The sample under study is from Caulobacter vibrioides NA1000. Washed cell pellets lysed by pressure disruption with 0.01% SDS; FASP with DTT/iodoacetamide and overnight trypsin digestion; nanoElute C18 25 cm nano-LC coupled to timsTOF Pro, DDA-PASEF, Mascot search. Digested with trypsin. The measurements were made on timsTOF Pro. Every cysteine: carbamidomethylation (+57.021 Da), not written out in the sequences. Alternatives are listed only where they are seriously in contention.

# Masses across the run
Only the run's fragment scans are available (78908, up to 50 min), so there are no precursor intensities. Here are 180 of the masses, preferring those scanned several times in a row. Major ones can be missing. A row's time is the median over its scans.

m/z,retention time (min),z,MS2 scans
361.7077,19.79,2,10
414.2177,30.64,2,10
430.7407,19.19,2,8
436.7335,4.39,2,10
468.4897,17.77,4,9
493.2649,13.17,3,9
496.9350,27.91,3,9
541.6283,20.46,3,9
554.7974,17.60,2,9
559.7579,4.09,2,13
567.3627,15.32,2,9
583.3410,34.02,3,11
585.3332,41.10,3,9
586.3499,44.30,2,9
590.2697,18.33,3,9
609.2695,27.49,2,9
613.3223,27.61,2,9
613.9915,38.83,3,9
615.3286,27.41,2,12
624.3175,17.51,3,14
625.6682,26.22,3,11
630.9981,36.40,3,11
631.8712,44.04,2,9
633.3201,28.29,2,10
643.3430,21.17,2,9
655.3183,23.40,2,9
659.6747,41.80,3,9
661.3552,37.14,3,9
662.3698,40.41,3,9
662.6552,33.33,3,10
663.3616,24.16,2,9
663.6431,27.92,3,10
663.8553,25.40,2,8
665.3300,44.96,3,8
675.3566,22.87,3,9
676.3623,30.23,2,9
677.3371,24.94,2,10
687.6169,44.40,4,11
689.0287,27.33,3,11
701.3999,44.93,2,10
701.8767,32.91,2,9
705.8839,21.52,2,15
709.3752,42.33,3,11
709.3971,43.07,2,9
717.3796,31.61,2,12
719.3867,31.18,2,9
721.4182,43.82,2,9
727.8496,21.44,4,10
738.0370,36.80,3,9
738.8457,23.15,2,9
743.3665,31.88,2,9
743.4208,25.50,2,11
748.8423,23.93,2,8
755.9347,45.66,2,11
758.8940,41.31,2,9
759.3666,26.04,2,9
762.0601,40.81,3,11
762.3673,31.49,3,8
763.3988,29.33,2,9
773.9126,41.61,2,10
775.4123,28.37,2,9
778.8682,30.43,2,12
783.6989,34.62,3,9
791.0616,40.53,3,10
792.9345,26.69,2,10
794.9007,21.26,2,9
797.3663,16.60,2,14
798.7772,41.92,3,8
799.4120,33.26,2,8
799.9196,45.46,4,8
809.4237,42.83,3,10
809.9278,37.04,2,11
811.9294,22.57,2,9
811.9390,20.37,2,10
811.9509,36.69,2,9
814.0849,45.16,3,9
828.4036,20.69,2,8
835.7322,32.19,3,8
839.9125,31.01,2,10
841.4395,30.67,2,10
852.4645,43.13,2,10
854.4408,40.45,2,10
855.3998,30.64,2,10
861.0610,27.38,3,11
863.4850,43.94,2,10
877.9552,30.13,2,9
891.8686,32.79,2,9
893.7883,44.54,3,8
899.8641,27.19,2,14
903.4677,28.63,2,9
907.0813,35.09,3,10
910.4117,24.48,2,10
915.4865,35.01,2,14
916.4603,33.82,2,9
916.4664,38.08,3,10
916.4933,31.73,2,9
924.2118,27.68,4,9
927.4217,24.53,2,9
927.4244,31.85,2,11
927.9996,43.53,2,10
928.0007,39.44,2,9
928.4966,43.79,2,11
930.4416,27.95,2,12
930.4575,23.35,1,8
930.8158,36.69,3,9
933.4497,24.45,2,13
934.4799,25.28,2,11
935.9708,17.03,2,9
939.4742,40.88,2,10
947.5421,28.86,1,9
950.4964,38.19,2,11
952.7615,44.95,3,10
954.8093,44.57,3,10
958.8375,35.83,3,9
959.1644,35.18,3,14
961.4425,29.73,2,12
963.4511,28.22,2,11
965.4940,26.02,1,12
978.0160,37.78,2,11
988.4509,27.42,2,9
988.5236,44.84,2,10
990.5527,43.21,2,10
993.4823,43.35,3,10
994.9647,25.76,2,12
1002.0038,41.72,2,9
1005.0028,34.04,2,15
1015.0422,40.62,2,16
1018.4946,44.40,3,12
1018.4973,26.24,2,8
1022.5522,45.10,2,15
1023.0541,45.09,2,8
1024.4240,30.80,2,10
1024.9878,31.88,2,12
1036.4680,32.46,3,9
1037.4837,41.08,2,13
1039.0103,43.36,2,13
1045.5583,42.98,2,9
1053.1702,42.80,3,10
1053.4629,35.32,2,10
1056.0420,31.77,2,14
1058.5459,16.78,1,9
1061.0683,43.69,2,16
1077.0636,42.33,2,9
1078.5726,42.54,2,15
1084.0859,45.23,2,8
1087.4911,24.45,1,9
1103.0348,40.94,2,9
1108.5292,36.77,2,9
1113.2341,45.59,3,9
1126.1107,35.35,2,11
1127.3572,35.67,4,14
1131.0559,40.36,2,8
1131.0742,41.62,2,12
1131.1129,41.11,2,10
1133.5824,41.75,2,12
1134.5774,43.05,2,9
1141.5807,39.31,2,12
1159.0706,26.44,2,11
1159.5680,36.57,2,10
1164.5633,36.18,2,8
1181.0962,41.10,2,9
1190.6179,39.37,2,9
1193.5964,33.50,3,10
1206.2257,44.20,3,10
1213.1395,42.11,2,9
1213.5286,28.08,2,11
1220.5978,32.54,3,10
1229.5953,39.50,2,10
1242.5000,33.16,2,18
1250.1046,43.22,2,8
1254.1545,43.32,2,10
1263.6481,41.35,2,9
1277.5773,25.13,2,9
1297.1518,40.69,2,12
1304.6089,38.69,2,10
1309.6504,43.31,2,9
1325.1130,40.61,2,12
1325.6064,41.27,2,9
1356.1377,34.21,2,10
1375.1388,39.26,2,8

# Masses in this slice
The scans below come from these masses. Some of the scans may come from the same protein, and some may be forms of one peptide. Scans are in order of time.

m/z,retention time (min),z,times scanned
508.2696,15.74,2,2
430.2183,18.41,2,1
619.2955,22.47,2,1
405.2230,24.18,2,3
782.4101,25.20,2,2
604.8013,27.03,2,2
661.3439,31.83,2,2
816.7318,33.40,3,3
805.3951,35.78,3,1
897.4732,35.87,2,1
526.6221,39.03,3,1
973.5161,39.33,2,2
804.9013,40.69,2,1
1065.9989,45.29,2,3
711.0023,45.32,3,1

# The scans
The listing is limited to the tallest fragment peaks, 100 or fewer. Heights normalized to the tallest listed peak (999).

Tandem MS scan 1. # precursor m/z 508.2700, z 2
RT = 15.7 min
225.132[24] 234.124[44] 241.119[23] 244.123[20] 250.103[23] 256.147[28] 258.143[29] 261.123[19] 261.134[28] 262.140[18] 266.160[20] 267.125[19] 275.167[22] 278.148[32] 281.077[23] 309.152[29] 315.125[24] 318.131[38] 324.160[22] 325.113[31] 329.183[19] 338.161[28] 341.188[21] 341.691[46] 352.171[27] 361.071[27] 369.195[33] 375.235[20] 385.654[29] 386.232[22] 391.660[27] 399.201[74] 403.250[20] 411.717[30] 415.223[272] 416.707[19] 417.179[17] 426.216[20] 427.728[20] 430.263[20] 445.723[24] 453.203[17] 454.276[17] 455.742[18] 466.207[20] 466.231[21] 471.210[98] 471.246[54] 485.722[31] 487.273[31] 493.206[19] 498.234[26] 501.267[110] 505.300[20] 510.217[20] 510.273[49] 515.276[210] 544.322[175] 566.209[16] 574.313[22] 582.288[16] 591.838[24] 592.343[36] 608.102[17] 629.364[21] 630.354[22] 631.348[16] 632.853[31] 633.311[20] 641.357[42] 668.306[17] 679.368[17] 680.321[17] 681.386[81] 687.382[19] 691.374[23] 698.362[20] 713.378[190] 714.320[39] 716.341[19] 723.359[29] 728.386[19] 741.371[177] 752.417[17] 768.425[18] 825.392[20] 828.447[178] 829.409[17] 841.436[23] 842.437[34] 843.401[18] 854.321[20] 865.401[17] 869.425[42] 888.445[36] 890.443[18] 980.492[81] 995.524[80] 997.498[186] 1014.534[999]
Candidate sequences: {"RWATPEQK": "75%"}
Protein: Isovaleryl-CoA dehydrogenase, mitochondrial (CCNA_02254, A0A0H3C9D3), if the peptide is right
Identified fragments: 275.167 -> y2, 501.267 -> y4, 515.276 -> b4, 258.143 -> b4²⁺, 741.371 -> b6, 869.425 -> b7, 841.436 -> y7-H2O, 723.359 -> b6-H2O, 426.216 -> b7-H2O²⁺, 386.232 -> a3, 713.378 -> a6

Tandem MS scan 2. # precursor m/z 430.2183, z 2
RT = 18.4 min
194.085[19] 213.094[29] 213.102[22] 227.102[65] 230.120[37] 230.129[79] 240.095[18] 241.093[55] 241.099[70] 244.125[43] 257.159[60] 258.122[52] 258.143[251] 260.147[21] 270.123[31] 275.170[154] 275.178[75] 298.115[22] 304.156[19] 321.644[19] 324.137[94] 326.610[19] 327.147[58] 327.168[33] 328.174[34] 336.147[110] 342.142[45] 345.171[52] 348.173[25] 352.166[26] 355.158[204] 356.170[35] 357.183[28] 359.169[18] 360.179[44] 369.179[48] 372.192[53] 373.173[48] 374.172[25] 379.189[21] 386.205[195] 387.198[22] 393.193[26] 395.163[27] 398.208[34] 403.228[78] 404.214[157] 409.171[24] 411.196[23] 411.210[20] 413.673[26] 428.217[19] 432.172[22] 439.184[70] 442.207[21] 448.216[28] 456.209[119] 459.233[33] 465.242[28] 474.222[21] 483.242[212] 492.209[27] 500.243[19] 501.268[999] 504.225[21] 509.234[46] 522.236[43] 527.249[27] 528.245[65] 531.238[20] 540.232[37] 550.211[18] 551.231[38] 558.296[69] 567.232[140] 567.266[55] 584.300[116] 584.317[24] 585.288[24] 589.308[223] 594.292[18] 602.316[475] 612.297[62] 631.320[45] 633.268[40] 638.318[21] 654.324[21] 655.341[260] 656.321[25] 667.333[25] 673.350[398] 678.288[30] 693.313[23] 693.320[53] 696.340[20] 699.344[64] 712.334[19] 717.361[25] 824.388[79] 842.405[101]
Candidate sequences: {"WATPEQK": "99%"}
Protein: Isovaleryl-CoA dehydrogenase, mitochondrial (CCNA_02254, A0A0H3C9D3)
Identified fragments: 275.170 -> y2, 404.214 -> y3, 501.268 -> y4, 602.316 -> y5, 673.350 -> y6, 258.122 -> b2, 359.169 -> b3, 257.159 -> y2-H2O, 258.143 -> y2-NH3, 386.205 -> y3-H2O, 584.300 -> y5-H2O, 585.288 -> y5-NH3, 655.341 -> y6-H2O, 656.321 -> y6-NH3, 328.174 -> y6-H2O²⁺, 567.266 -> b5-H2O, 230.129 -> a2, 227.102 -> int(PE), 355.158 -> int(PEQ), 456.209 -> int(TPEQ)

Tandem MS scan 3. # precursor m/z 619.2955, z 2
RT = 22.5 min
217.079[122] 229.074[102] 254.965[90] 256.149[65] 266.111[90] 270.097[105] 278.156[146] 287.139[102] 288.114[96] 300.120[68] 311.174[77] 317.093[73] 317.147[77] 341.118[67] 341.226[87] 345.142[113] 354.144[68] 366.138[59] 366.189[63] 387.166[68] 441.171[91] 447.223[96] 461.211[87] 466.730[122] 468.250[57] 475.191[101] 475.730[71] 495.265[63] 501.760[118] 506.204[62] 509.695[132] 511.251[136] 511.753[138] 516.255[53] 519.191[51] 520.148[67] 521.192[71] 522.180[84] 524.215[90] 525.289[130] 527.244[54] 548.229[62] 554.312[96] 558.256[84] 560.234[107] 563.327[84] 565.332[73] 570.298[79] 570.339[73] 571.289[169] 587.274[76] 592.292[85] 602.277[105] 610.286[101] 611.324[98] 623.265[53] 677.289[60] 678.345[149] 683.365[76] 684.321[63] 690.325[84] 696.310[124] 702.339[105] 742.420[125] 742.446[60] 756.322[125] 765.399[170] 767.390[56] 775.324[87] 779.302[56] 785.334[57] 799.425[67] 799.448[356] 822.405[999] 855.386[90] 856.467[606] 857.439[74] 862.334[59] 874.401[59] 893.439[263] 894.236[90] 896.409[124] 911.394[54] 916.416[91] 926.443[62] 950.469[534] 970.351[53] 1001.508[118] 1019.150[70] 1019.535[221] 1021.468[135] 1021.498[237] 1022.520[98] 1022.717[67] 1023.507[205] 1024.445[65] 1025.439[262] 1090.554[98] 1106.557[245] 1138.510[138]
Candidate sequences: {"SEAGAGSDVVSMK": "90%"}
Protein: Isovaleryl-CoA dehydrogenase, mitochondrial (CCNA_02254, A0A0H3C9D3)
Identified fragments: 278.156 -> y2, 563.327 -> y5, 678.345 -> y6, 822.405 -> y8, 893.439 -> y9, 447.223 -> y9²⁺, 950.469 -> y10, 475.730 -> y10²⁺, 1021.498 -> y11, 511.251 -> y11²⁺, 217.079 -> b2, 288.114 -> b3, 345.142 -> b4, 560.234 -> b7, 466.730 -> y10-H2O²⁺, 756.322 -> b9-H2O, 855.386 -> b10-H2O, 317.147 -> a4, 610.286 -> precursor-H2O²⁺, 511.753 -> y11²⁺ 13C

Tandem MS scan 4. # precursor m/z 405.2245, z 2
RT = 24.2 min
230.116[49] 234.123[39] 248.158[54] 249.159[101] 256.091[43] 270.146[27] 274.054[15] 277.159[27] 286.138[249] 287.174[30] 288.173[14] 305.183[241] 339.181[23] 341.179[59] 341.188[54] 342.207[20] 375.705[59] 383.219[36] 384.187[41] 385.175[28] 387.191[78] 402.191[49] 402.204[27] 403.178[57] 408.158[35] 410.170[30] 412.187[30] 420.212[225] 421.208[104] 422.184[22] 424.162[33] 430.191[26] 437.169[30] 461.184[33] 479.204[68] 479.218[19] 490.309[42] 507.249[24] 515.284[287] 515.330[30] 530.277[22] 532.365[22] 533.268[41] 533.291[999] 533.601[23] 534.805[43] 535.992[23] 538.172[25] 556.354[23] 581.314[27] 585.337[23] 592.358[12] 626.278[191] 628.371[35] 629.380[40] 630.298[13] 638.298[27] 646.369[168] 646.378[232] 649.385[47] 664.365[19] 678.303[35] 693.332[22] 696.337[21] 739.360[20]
Candidate sequences: {"YILN(+0.98)GTK": "99%"}
Protein: Isovaleryl-CoA dehydrogenase, mitochondrial (CCNA_02254, A0A0H3C9D3)
Identified fragments: 248.158 -> y2, 305.183 -> y3, 420.212 -> y4, 533.291 -> y5, 646.378 -> y6, 277.159 -> b2, 287.174 -> y3-H2O, 402.204 -> y4-H2O, 403.178 -> y4-NH3, 515.284 -> y5-H2O, 628.371 -> y6-H2O, 249.159 -> a2, 387.191 -> int(LN(+0.98)GT)

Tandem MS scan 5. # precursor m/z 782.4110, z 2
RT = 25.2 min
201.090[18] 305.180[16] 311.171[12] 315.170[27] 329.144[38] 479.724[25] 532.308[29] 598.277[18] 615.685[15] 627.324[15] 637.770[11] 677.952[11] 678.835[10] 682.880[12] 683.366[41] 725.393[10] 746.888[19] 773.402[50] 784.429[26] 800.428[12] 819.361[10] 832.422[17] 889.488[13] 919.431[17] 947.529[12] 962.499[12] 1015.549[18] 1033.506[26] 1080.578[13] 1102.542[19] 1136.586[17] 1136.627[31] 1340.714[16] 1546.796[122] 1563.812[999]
Candidate sequences: {"AEQVGDRYILNGTK": "90%"}
Protein: Isovaleryl-CoA dehydrogenase, mitochondrial (CCNA_02254, A0A0H3C9D3)
Identified fragments: 305.180 -> y3, 532.308 -> y5, 1136.586 -> y10, 746.888 -> y13²⁺, 201.090 -> b2, 329.144 -> b3, 919.431 -> b8, 947.529 -> y8-NH3, 773.402 -> precursor-H2O²⁺, 1563.812 -> precursor

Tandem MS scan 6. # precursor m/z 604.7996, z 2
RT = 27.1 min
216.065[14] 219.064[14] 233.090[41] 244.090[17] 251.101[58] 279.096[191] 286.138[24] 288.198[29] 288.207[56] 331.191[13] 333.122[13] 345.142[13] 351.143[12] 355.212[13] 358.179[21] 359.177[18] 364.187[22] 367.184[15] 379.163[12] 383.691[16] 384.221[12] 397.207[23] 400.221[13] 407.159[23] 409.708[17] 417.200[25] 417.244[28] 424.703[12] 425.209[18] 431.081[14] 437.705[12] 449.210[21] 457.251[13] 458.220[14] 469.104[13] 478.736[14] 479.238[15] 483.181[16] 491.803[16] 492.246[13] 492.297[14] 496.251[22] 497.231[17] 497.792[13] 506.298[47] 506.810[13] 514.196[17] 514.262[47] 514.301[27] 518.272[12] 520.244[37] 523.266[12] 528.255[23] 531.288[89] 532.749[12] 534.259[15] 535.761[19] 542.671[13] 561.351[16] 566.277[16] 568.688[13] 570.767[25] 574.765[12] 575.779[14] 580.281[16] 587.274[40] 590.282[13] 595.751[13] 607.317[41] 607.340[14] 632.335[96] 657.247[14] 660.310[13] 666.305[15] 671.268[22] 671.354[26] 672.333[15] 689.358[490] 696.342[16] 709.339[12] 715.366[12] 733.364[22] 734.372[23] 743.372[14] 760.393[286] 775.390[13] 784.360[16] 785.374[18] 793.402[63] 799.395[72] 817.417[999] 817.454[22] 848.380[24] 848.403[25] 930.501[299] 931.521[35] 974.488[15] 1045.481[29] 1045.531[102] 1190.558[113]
Candidate sequences: {"YDIGAGTNEIR": "99%"}
Protein: Isovaleryl-CoA dehydrogenase, mitochondrial (CCNA_02254, A0A0H3C9D3)
Identified fragments: 288.207 -> y2, 417.244 -> y3, 531.288 -> y4, 632.335 -> y5, 689.358 -> y6, 760.393 -> y7, 817.417 -> y8, 930.501 -> y9, 1045.531 -> y10, 523.266 -> y10²⁺, 279.096 -> b2, 449.210 -> b4, 520.244 -> b5, 400.221 -> y3-NH3, 514.262 -> y4-NH3, 671.354 -> y6-H2O, 672.333 -> y6-NH3, 743.372 -> y7-NH3, 799.395 -> y8-H2O, 660.310 -> b7-H2O, 251.101 -> a2, 364.187 -> a3, 492.246 -> a5, 286.138 -> int(DIG), 345.142 -> int(TNE)

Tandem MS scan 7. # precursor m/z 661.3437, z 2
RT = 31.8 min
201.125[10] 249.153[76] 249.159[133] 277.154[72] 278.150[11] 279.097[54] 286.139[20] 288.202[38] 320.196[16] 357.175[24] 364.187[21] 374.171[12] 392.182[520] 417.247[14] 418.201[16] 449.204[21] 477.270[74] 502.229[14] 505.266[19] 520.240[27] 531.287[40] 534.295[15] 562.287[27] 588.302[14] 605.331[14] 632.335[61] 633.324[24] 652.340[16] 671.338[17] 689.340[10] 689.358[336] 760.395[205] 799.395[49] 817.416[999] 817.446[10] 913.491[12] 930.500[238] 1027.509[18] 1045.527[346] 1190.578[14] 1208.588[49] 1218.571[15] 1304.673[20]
Relative to scan 6, this peptide measures about 113.09 Da heavier. Shared peaks include that scan's y3, y4, y5, y6, y7, y8, y9 and y10. Shifted by that mass: scan 6's b2 to 392.182 (b3 here), b4 to 562.287 (b5 here), b5 to 633.324 (b6 here).
Candidate sequences: {"LYDIGAGTNEIR": "99%"}
Protein: Isovaleryl-CoA dehydrogenase, mitochondrial (CCNA_02254, A0A0H3C9D3)
Identified fragments: 288.202 -> y2, 417.247 -> y3, 531.287 -> y4, 632.335 -> y5, 689.358 -> y6, 760.395 -> y7, 817.416 -> y8, 930.500 -> y9, 1045.527 -> y10, 1208.588 -> y11, 277.154 -> b2, 392.182 -> b3, 505.266 -> b4, 562.287 -> b5, 633.324 -> b6, 1027.509 -> y10-H2O, 1190.578 -> y11-H2O, 374.171 -> b3-H2O, 249.159 -> a2, 364.187 -> a3, 477.270 -> a4, 534.295 -> a5, 605.331 -> a6, 652.340 -> precursor-H2O²⁺, 279.097 -> int(YD), 286.139 -> int(DIG), 357.175 -> int(NEI), 449.204 -> int(YDIG)

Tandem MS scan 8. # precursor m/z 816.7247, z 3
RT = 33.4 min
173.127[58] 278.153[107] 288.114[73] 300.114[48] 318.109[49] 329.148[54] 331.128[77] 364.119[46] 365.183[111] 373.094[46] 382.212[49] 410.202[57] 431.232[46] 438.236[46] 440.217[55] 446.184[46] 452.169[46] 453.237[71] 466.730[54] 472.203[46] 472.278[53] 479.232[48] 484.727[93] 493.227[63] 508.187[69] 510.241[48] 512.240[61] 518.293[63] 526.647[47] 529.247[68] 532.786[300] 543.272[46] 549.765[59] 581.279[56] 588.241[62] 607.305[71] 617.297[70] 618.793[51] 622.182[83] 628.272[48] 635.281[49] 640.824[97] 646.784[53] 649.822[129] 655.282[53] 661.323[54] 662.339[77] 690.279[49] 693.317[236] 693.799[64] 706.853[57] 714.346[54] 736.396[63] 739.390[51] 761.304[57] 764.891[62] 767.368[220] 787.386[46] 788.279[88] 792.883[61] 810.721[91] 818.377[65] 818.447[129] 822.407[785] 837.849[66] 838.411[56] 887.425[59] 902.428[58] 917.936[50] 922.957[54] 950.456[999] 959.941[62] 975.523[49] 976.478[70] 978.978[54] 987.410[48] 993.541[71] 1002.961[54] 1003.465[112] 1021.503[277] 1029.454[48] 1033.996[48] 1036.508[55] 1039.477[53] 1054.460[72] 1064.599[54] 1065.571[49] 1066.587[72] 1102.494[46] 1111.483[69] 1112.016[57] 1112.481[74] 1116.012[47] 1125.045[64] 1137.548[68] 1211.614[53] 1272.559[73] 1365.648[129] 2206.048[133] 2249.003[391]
Relative to scan 3, this peptide measures about 1210.58 Da heavier. Recurring here: scan 3's y2, y8, y10 and y11.
Candidate sequences: {"LISGEHVGSLAM(+15.99)SEAGAGSDVVSMK": "90%"}
Protein: Isovaleryl-CoA dehydrogenase, mitochondrial (CCNA_02254, A0A0H3C9D3)
Identified fragments: 278.153 -> y2, 365.183 -> y3, 822.407 -> y8, 950.456 -> y10, 1021.503 -> y11, 1039.477 -> y21²⁺, 736.396 -> b7, 993.541 -> b10, 532.786 -> b11²⁺, 1211.614 -> b12, 649.822 -> b13²⁺, 714.346 -> b14²⁺, 661.323 -> y6-NH3, 466.730 -> y10-H2O²⁺, 1102.494 -> y23-H2O²⁺, 975.523 -> b10-H2O, 640.824 -> b13-H2O²⁺, 810.721 -> precursor-H2O³⁺, 364.119 -> int(M(+15.99)SE)

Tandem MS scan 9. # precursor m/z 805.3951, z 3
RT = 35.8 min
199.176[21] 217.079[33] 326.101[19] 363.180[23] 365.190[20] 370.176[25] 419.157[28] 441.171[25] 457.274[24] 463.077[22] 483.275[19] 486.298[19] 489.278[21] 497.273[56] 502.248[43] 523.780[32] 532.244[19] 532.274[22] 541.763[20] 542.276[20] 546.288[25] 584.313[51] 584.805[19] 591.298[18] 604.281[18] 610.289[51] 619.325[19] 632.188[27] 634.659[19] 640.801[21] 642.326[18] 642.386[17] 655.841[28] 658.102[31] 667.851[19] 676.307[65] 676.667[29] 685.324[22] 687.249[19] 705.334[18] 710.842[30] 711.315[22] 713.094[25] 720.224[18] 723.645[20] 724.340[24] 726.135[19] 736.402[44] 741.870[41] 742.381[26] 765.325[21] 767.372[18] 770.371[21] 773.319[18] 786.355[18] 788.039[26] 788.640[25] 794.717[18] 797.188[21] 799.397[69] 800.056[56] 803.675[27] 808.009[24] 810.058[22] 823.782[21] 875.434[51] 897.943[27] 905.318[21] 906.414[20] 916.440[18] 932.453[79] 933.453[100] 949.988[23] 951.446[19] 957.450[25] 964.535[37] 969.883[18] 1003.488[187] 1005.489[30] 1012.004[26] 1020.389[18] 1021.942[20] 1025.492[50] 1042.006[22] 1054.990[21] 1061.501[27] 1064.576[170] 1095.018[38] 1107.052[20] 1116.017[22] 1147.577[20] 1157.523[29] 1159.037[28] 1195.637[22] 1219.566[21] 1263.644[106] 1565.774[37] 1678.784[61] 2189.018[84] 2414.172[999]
Candidate sequences: {"LISGEHVGSLAMSEAGAGS(-18.01)DVVSMK": "20%", "LISGEHVGSLAMSEAGAGSD(-18.01)VVSMK": "15%"}
Too few site-determining ions to place the modification firmly.
Protein: Isovaleryl-CoA dehydrogenase, mitochondrial (CCNA_02254, A0A0H3C9D3), if the peptide is right
Identified fragments under the best match: 365.190 -> y3, 875.434 -> y9, 932.453 -> y10, 1003.488 -> y11, 502.248 -> y11²⁺, 1219.566 -> y13, 610.289 -> y13²⁺, 1678.784 -> y18, 736.402 -> b7, 497.273 -> b10²⁺, 1064.576 -> b11, 741.870 -> b15²⁺, 770.371 -> b16²⁺, 1025.492 -> b22²⁺, 619.325 -> b6-H2O, 523.780 -> b11-H2O²⁺, 799.397 -> precursor-H2O³⁺, 2414.172 -> precursor, 419.157 -> int(AMSE)

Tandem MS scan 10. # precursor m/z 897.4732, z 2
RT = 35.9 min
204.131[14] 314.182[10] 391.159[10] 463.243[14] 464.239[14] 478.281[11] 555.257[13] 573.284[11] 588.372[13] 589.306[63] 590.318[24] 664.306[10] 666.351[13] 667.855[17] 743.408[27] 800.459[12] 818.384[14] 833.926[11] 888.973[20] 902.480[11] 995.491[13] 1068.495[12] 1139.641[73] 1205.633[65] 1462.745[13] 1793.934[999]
Candidate sequences: {"KQFGQPIGSFQLMQGK": "90%"}
Protein: Isovaleryl-CoA dehydrogenase, mitochondrial (CCNA_02254, A0A0H3C9D3)
Identified fragments: 204.131 -> y2, 995.491 -> y9, 1205.633 -> y11, 589.306 -> b5, 666.351 -> b12²⁺, 1462.745 -> b13, 314.182 -> y3-H2O, 463.243 -> b9-H2O²⁺, 1793.934 -> precursor

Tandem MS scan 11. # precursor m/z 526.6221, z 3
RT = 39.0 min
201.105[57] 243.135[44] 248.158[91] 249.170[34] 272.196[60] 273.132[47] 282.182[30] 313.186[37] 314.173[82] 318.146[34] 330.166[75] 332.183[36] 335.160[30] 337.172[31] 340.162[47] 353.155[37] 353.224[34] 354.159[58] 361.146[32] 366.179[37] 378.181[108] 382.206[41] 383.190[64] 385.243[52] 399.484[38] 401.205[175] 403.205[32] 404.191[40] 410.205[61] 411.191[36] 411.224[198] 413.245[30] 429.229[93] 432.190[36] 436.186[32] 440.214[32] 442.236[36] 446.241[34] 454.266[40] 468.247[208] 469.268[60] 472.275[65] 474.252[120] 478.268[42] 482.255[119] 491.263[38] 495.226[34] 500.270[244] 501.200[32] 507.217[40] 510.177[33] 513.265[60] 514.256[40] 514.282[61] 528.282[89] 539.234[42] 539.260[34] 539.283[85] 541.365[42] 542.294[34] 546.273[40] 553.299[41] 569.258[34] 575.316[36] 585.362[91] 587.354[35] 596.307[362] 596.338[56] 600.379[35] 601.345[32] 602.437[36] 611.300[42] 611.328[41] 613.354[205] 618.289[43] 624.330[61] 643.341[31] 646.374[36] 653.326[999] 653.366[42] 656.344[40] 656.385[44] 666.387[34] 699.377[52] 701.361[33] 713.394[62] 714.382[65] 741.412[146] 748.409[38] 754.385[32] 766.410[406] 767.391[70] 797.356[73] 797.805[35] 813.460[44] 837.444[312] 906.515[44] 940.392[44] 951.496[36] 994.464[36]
Candidate sequences: {"VSLEAIQALGGAGYTK": "99%"}
Protein: Isovaleryl-CoA dehydrogenase, mitochondrial (CCNA_02254, A0A0H3C9D3)
Identified fragments: 248.158 -> y2, 411.224 -> y3, 468.247 -> y4, 539.283 -> y5, 596.307 -> y6, 653.326 -> y7, 766.410 -> y8, 837.444 -> y9, 575.316 -> y12²⁺, 429.229 -> b4, 500.270 -> b5, 613.354 -> b6, 741.412 -> b7, 748.409 -> y8-H2O, 474.252 -> y10-H2O²⁺, 282.182 -> b3-H2O, 482.255 -> b5-H2O, 272.196 -> a3, 472.275 -> a5, 585.362 -> a6, 243.135 -> int(LE), 313.186 -> int(AIQ), 314.173 -> int(LEA), 330.166 -> int(SLE), 401.205 -> int(SLEA)

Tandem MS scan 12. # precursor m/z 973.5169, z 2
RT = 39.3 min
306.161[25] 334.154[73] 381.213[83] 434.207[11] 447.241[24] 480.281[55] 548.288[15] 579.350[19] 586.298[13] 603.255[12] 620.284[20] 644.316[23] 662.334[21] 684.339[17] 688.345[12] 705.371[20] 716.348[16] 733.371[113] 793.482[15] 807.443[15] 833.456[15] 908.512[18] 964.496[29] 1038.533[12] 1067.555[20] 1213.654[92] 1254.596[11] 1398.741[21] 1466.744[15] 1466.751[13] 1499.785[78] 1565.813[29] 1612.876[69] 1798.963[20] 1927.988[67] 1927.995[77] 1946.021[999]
Candidate sequences: {"FWITNAPHADTLVVYAK": "99%"}
Protein: Isovaleryl-CoA dehydrogenase, mitochondrial (CCNA_02254, A0A0H3C9D3)
Identified fragments: 381.213 -> y3, 480.281 -> y4, 579.350 -> y5, 793.482 -> y7, 908.512 -> y8, 1213.654 -> y11, 1398.741 -> y13, 1499.785 -> y14, 1612.876 -> y15, 1798.963 -> y16, 334.154 -> b2, 447.241 -> b3, 548.288 -> b4, 662.334 -> b5, 733.371 -> b6, 1038.533 -> b9, 1254.596 -> b11, 684.339 -> b12²⁺, 1466.744 -> b13, 1565.813 -> b14, 644.316 -> b5-H2O, 716.348 -> b6-NH3, 306.161 -> a2, 705.371 -> a6, 964.496 -> precursor-H2O²⁺, 1946.021 -> precursor

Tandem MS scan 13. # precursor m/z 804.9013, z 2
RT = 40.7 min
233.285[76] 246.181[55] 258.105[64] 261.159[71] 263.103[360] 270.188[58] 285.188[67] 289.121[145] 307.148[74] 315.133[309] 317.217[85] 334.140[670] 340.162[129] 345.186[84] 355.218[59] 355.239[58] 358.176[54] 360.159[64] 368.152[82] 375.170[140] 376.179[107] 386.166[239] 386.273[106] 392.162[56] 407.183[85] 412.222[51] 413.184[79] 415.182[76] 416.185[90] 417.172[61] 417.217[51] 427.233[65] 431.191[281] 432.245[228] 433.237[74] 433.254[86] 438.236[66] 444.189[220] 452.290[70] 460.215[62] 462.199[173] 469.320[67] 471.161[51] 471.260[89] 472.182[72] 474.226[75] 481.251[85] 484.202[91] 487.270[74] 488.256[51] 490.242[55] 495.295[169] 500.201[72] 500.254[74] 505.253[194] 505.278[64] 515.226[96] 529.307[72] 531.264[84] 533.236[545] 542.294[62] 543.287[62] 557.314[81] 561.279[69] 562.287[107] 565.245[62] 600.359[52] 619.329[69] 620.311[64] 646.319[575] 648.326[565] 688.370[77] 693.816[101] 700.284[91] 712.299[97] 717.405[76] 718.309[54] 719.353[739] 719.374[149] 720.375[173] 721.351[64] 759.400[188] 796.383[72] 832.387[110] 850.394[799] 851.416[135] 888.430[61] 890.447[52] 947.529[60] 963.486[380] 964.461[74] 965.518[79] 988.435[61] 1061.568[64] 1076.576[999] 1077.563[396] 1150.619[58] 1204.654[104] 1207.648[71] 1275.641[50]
Candidate sequences: {"FDAAGAILMASEN(+0.98)AVK": "98%"}
Protein: Isovaleryl-CoA dehydrogenase, mitochondrial (CCNA_02254, A0A0H3C9D3)
Identified fragments: 246.181 -> y2, 317.217 -> y3, 432.245 -> y4, 561.279 -> y5, 648.326 -> y6, 719.353 -> y7, 850.394 -> y8, 963.486 -> y9, 1076.576 -> y10, 1275.641 -> y13, 263.103 -> b2, 334.140 -> b3, 462.199 -> b5, 533.236 -> b6, 646.319 -> b7, 759.400 -> b8, 890.447 -> b9, 543.287 -> y5-H2O, 832.387 -> y8-H2O, 444.189 -> b5-H2O, 515.226 -> b6-H2O, 796.383 -> precursor-NH3²⁺, 315.133 -> int(DAAG), 415.182 -> int(EN(+0.98)AV)

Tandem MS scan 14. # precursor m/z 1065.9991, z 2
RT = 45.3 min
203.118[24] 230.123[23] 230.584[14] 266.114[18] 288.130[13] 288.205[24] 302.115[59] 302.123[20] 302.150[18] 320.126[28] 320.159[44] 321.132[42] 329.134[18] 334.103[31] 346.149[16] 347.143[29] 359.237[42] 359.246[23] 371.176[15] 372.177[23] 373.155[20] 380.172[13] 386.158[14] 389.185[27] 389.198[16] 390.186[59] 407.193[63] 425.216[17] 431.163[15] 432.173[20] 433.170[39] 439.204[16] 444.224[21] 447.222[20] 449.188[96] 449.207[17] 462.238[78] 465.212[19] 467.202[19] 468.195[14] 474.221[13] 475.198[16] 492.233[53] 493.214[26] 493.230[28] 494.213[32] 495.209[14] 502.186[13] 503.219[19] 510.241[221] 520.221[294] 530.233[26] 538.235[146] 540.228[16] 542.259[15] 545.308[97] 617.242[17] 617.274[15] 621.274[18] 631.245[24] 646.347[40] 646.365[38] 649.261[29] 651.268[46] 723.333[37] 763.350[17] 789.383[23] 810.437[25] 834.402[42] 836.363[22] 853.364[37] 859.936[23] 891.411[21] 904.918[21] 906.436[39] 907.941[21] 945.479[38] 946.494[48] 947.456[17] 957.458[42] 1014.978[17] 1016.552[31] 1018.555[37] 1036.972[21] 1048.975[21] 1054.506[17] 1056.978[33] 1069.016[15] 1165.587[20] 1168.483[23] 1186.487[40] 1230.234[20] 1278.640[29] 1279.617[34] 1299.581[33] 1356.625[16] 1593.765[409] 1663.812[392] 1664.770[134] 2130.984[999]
Candidate sequences: {"SMTFAPSMDFALGETADAIR": "99%"}
Protein: Isovaleryl-CoA dehydrogenase, mitochondrial (CCNA_02254, A0A0H3C9D3)
Identified fragments: 288.205 -> y2, 359.237 -> y3, 545.308 -> y5, 646.347 -> y6, 1016.552 -> y10, 1278.640 -> y12, 1593.765 -> y15, 1664.770 -> y16, 906.436 -> y17²⁺, 320.126 -> b3, 467.202 -> b4, 538.235 -> b5, 853.364 -> b8, 1186.487 -> b11, 1299.581 -> b12, 302.115 -> b3-H2O, 449.188 -> b4-H2O, 520.221 -> b5-H2O, 617.274 -> b6-H2O, 1168.483 -> b11-H2O, 439.204 -> a4, 510.241 -> a5, 1056.978 -> precursor-H2O²⁺, 2130.984 -> precursor, 302.150 -> int(TFA-H2O), 320.159 -> int(TFA), 431.163 -> int(PSMD)

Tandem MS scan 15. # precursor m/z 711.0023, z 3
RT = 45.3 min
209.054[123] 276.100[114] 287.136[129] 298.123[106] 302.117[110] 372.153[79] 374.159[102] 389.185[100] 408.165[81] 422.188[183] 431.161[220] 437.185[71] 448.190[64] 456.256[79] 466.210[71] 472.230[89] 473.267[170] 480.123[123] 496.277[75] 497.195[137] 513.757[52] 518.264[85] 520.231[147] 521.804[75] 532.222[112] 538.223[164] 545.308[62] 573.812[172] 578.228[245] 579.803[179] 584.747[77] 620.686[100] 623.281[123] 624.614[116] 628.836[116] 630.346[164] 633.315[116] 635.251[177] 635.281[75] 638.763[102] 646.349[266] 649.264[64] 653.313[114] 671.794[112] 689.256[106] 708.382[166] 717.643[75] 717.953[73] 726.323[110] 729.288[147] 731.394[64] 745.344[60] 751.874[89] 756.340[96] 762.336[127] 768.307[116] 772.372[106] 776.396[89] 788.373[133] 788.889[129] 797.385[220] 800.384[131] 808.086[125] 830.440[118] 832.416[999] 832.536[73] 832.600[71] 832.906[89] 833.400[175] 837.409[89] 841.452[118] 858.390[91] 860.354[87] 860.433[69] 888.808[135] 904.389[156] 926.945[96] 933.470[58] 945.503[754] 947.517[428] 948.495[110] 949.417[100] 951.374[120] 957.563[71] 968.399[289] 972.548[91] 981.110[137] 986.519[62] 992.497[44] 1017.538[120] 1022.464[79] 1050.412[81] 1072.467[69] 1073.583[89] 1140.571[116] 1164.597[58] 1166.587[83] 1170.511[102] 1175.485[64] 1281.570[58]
The same neutral mass as scan 14, in a different charge state and at about the same time. Shared peaks include scan 14's b5, y5 and y6.
Candidate sequences: {"SMTFAPSMDFALGETADAIR": "90%"}
Protein: Isovaleryl-CoA dehydrogenase, mitochondrial (CCNA_02254, A0A0H3C9D3)
Identified fragments: 545.308 -> y5, 646.349 -> y6, 832.416 -> y8, 945.503 -> y9, 797.385 -> y15²⁺, 832.906 -> y16²⁺, 1022.464 -> y19²⁺, 538.223 -> b5, 635.281 -> b6, 968.399 -> b9, 456.256 -> y4-H2O, 788.373 -> y15-H2O²⁺, 302.117 -> b3-H2O, 520.231 -> b5-H2O, 1281.570 -> b12-H2O, 431.161 -> int(PSMD), 578.228 -> int(PSMDF), 649.264 -> int(PSMDFA)

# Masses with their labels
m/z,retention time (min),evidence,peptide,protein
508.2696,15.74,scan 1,RWATPEQK (uncertain),"Isovaleryl-CoA dehydrogenase, mitochondrial (A0A0H3C9D3), if the peptide is right"
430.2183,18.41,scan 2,WATPEQK,"Isovaleryl-CoA dehydrogenase, mitochondrial (A0A0H3C9D3)"
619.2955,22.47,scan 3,SEAGAGSDVVSMK,"Isovaleryl-CoA dehydrogenase, mitochondrial (A0A0H3C9D3)"
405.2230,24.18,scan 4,YILN(+0.98)GTK,"Isovaleryl-CoA dehydrogenase, mitochondrial (A0A0H3C9D3)"
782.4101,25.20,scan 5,AEQVGDRYILNGTK,"Isovaleryl-CoA dehydrogenase, mitochondrial (A0A0H3C9D3)"
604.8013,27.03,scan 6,YDIGAGTNEIR,"Isovaleryl-CoA dehydrogenase, mitochondrial (A0A0H3C9D3)"
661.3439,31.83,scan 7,LYDIGAGTNEIR,"Isovaleryl-CoA dehydrogenase, mitochondrial (A0A0H3C9D3)"
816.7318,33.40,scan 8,LISGEHVGSLAM(+15.99)SEAGAGSDVVSMK,"Isovaleryl-CoA dehydrogenase, mitochondrial (A0A0H3C9D3)"
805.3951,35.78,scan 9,LISGEHVGSLAMSEAGAGS(-18.01)DVVSMK (only a guess),"Isovaleryl-CoA dehydrogenase, mitochondrial (A0A0H3C9D3), if the peptide is right"
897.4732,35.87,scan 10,KQFGQPIGSFQLMQGK,"Isovaleryl-CoA dehydrogenase, mitochondrial (A0A0H3C9D3)"
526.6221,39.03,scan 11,VSLEAIQALGGAGYTK,"Isovaleryl-CoA dehydrogenase, mitochondrial (A0A0H3C9D3)"
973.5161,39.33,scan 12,FWITNAPHADTLVVYAK,"Isovaleryl-CoA dehydrogenase, mitochondrial (A0A0H3C9D3)"
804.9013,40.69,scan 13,FDAAGAILMASEN(+0.98)AVK,"Isovaleryl-CoA dehydrogenase, mitochondrial (A0A0H3C9D3)"
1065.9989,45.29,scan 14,SMTFAPSMDFALGETADAIR,"Isovaleryl-CoA dehydrogenase, mitochondrial (A0A0H3C9D3)"
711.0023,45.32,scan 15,SMTFAPSMDFALGETADAIR,"Isovaleryl-CoA dehydrogenase, mitochondrial (A0A0H3C9D3)"

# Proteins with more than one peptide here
- Scans 2, 3, 4, 5, 6, 7, 8, 10, 11, 12, 13, 14 and 15: 12 peptides of Isovaleryl-CoA dehydrogenase, mitochondrial (CCNA_02254, A0A0H3C9D3). These scans cover residues 2-21, 109-115, 122-146, 149-179, 275-290, 320-351 and 364-375 of its 386 residues. Scans 1 and 9 may belong here too.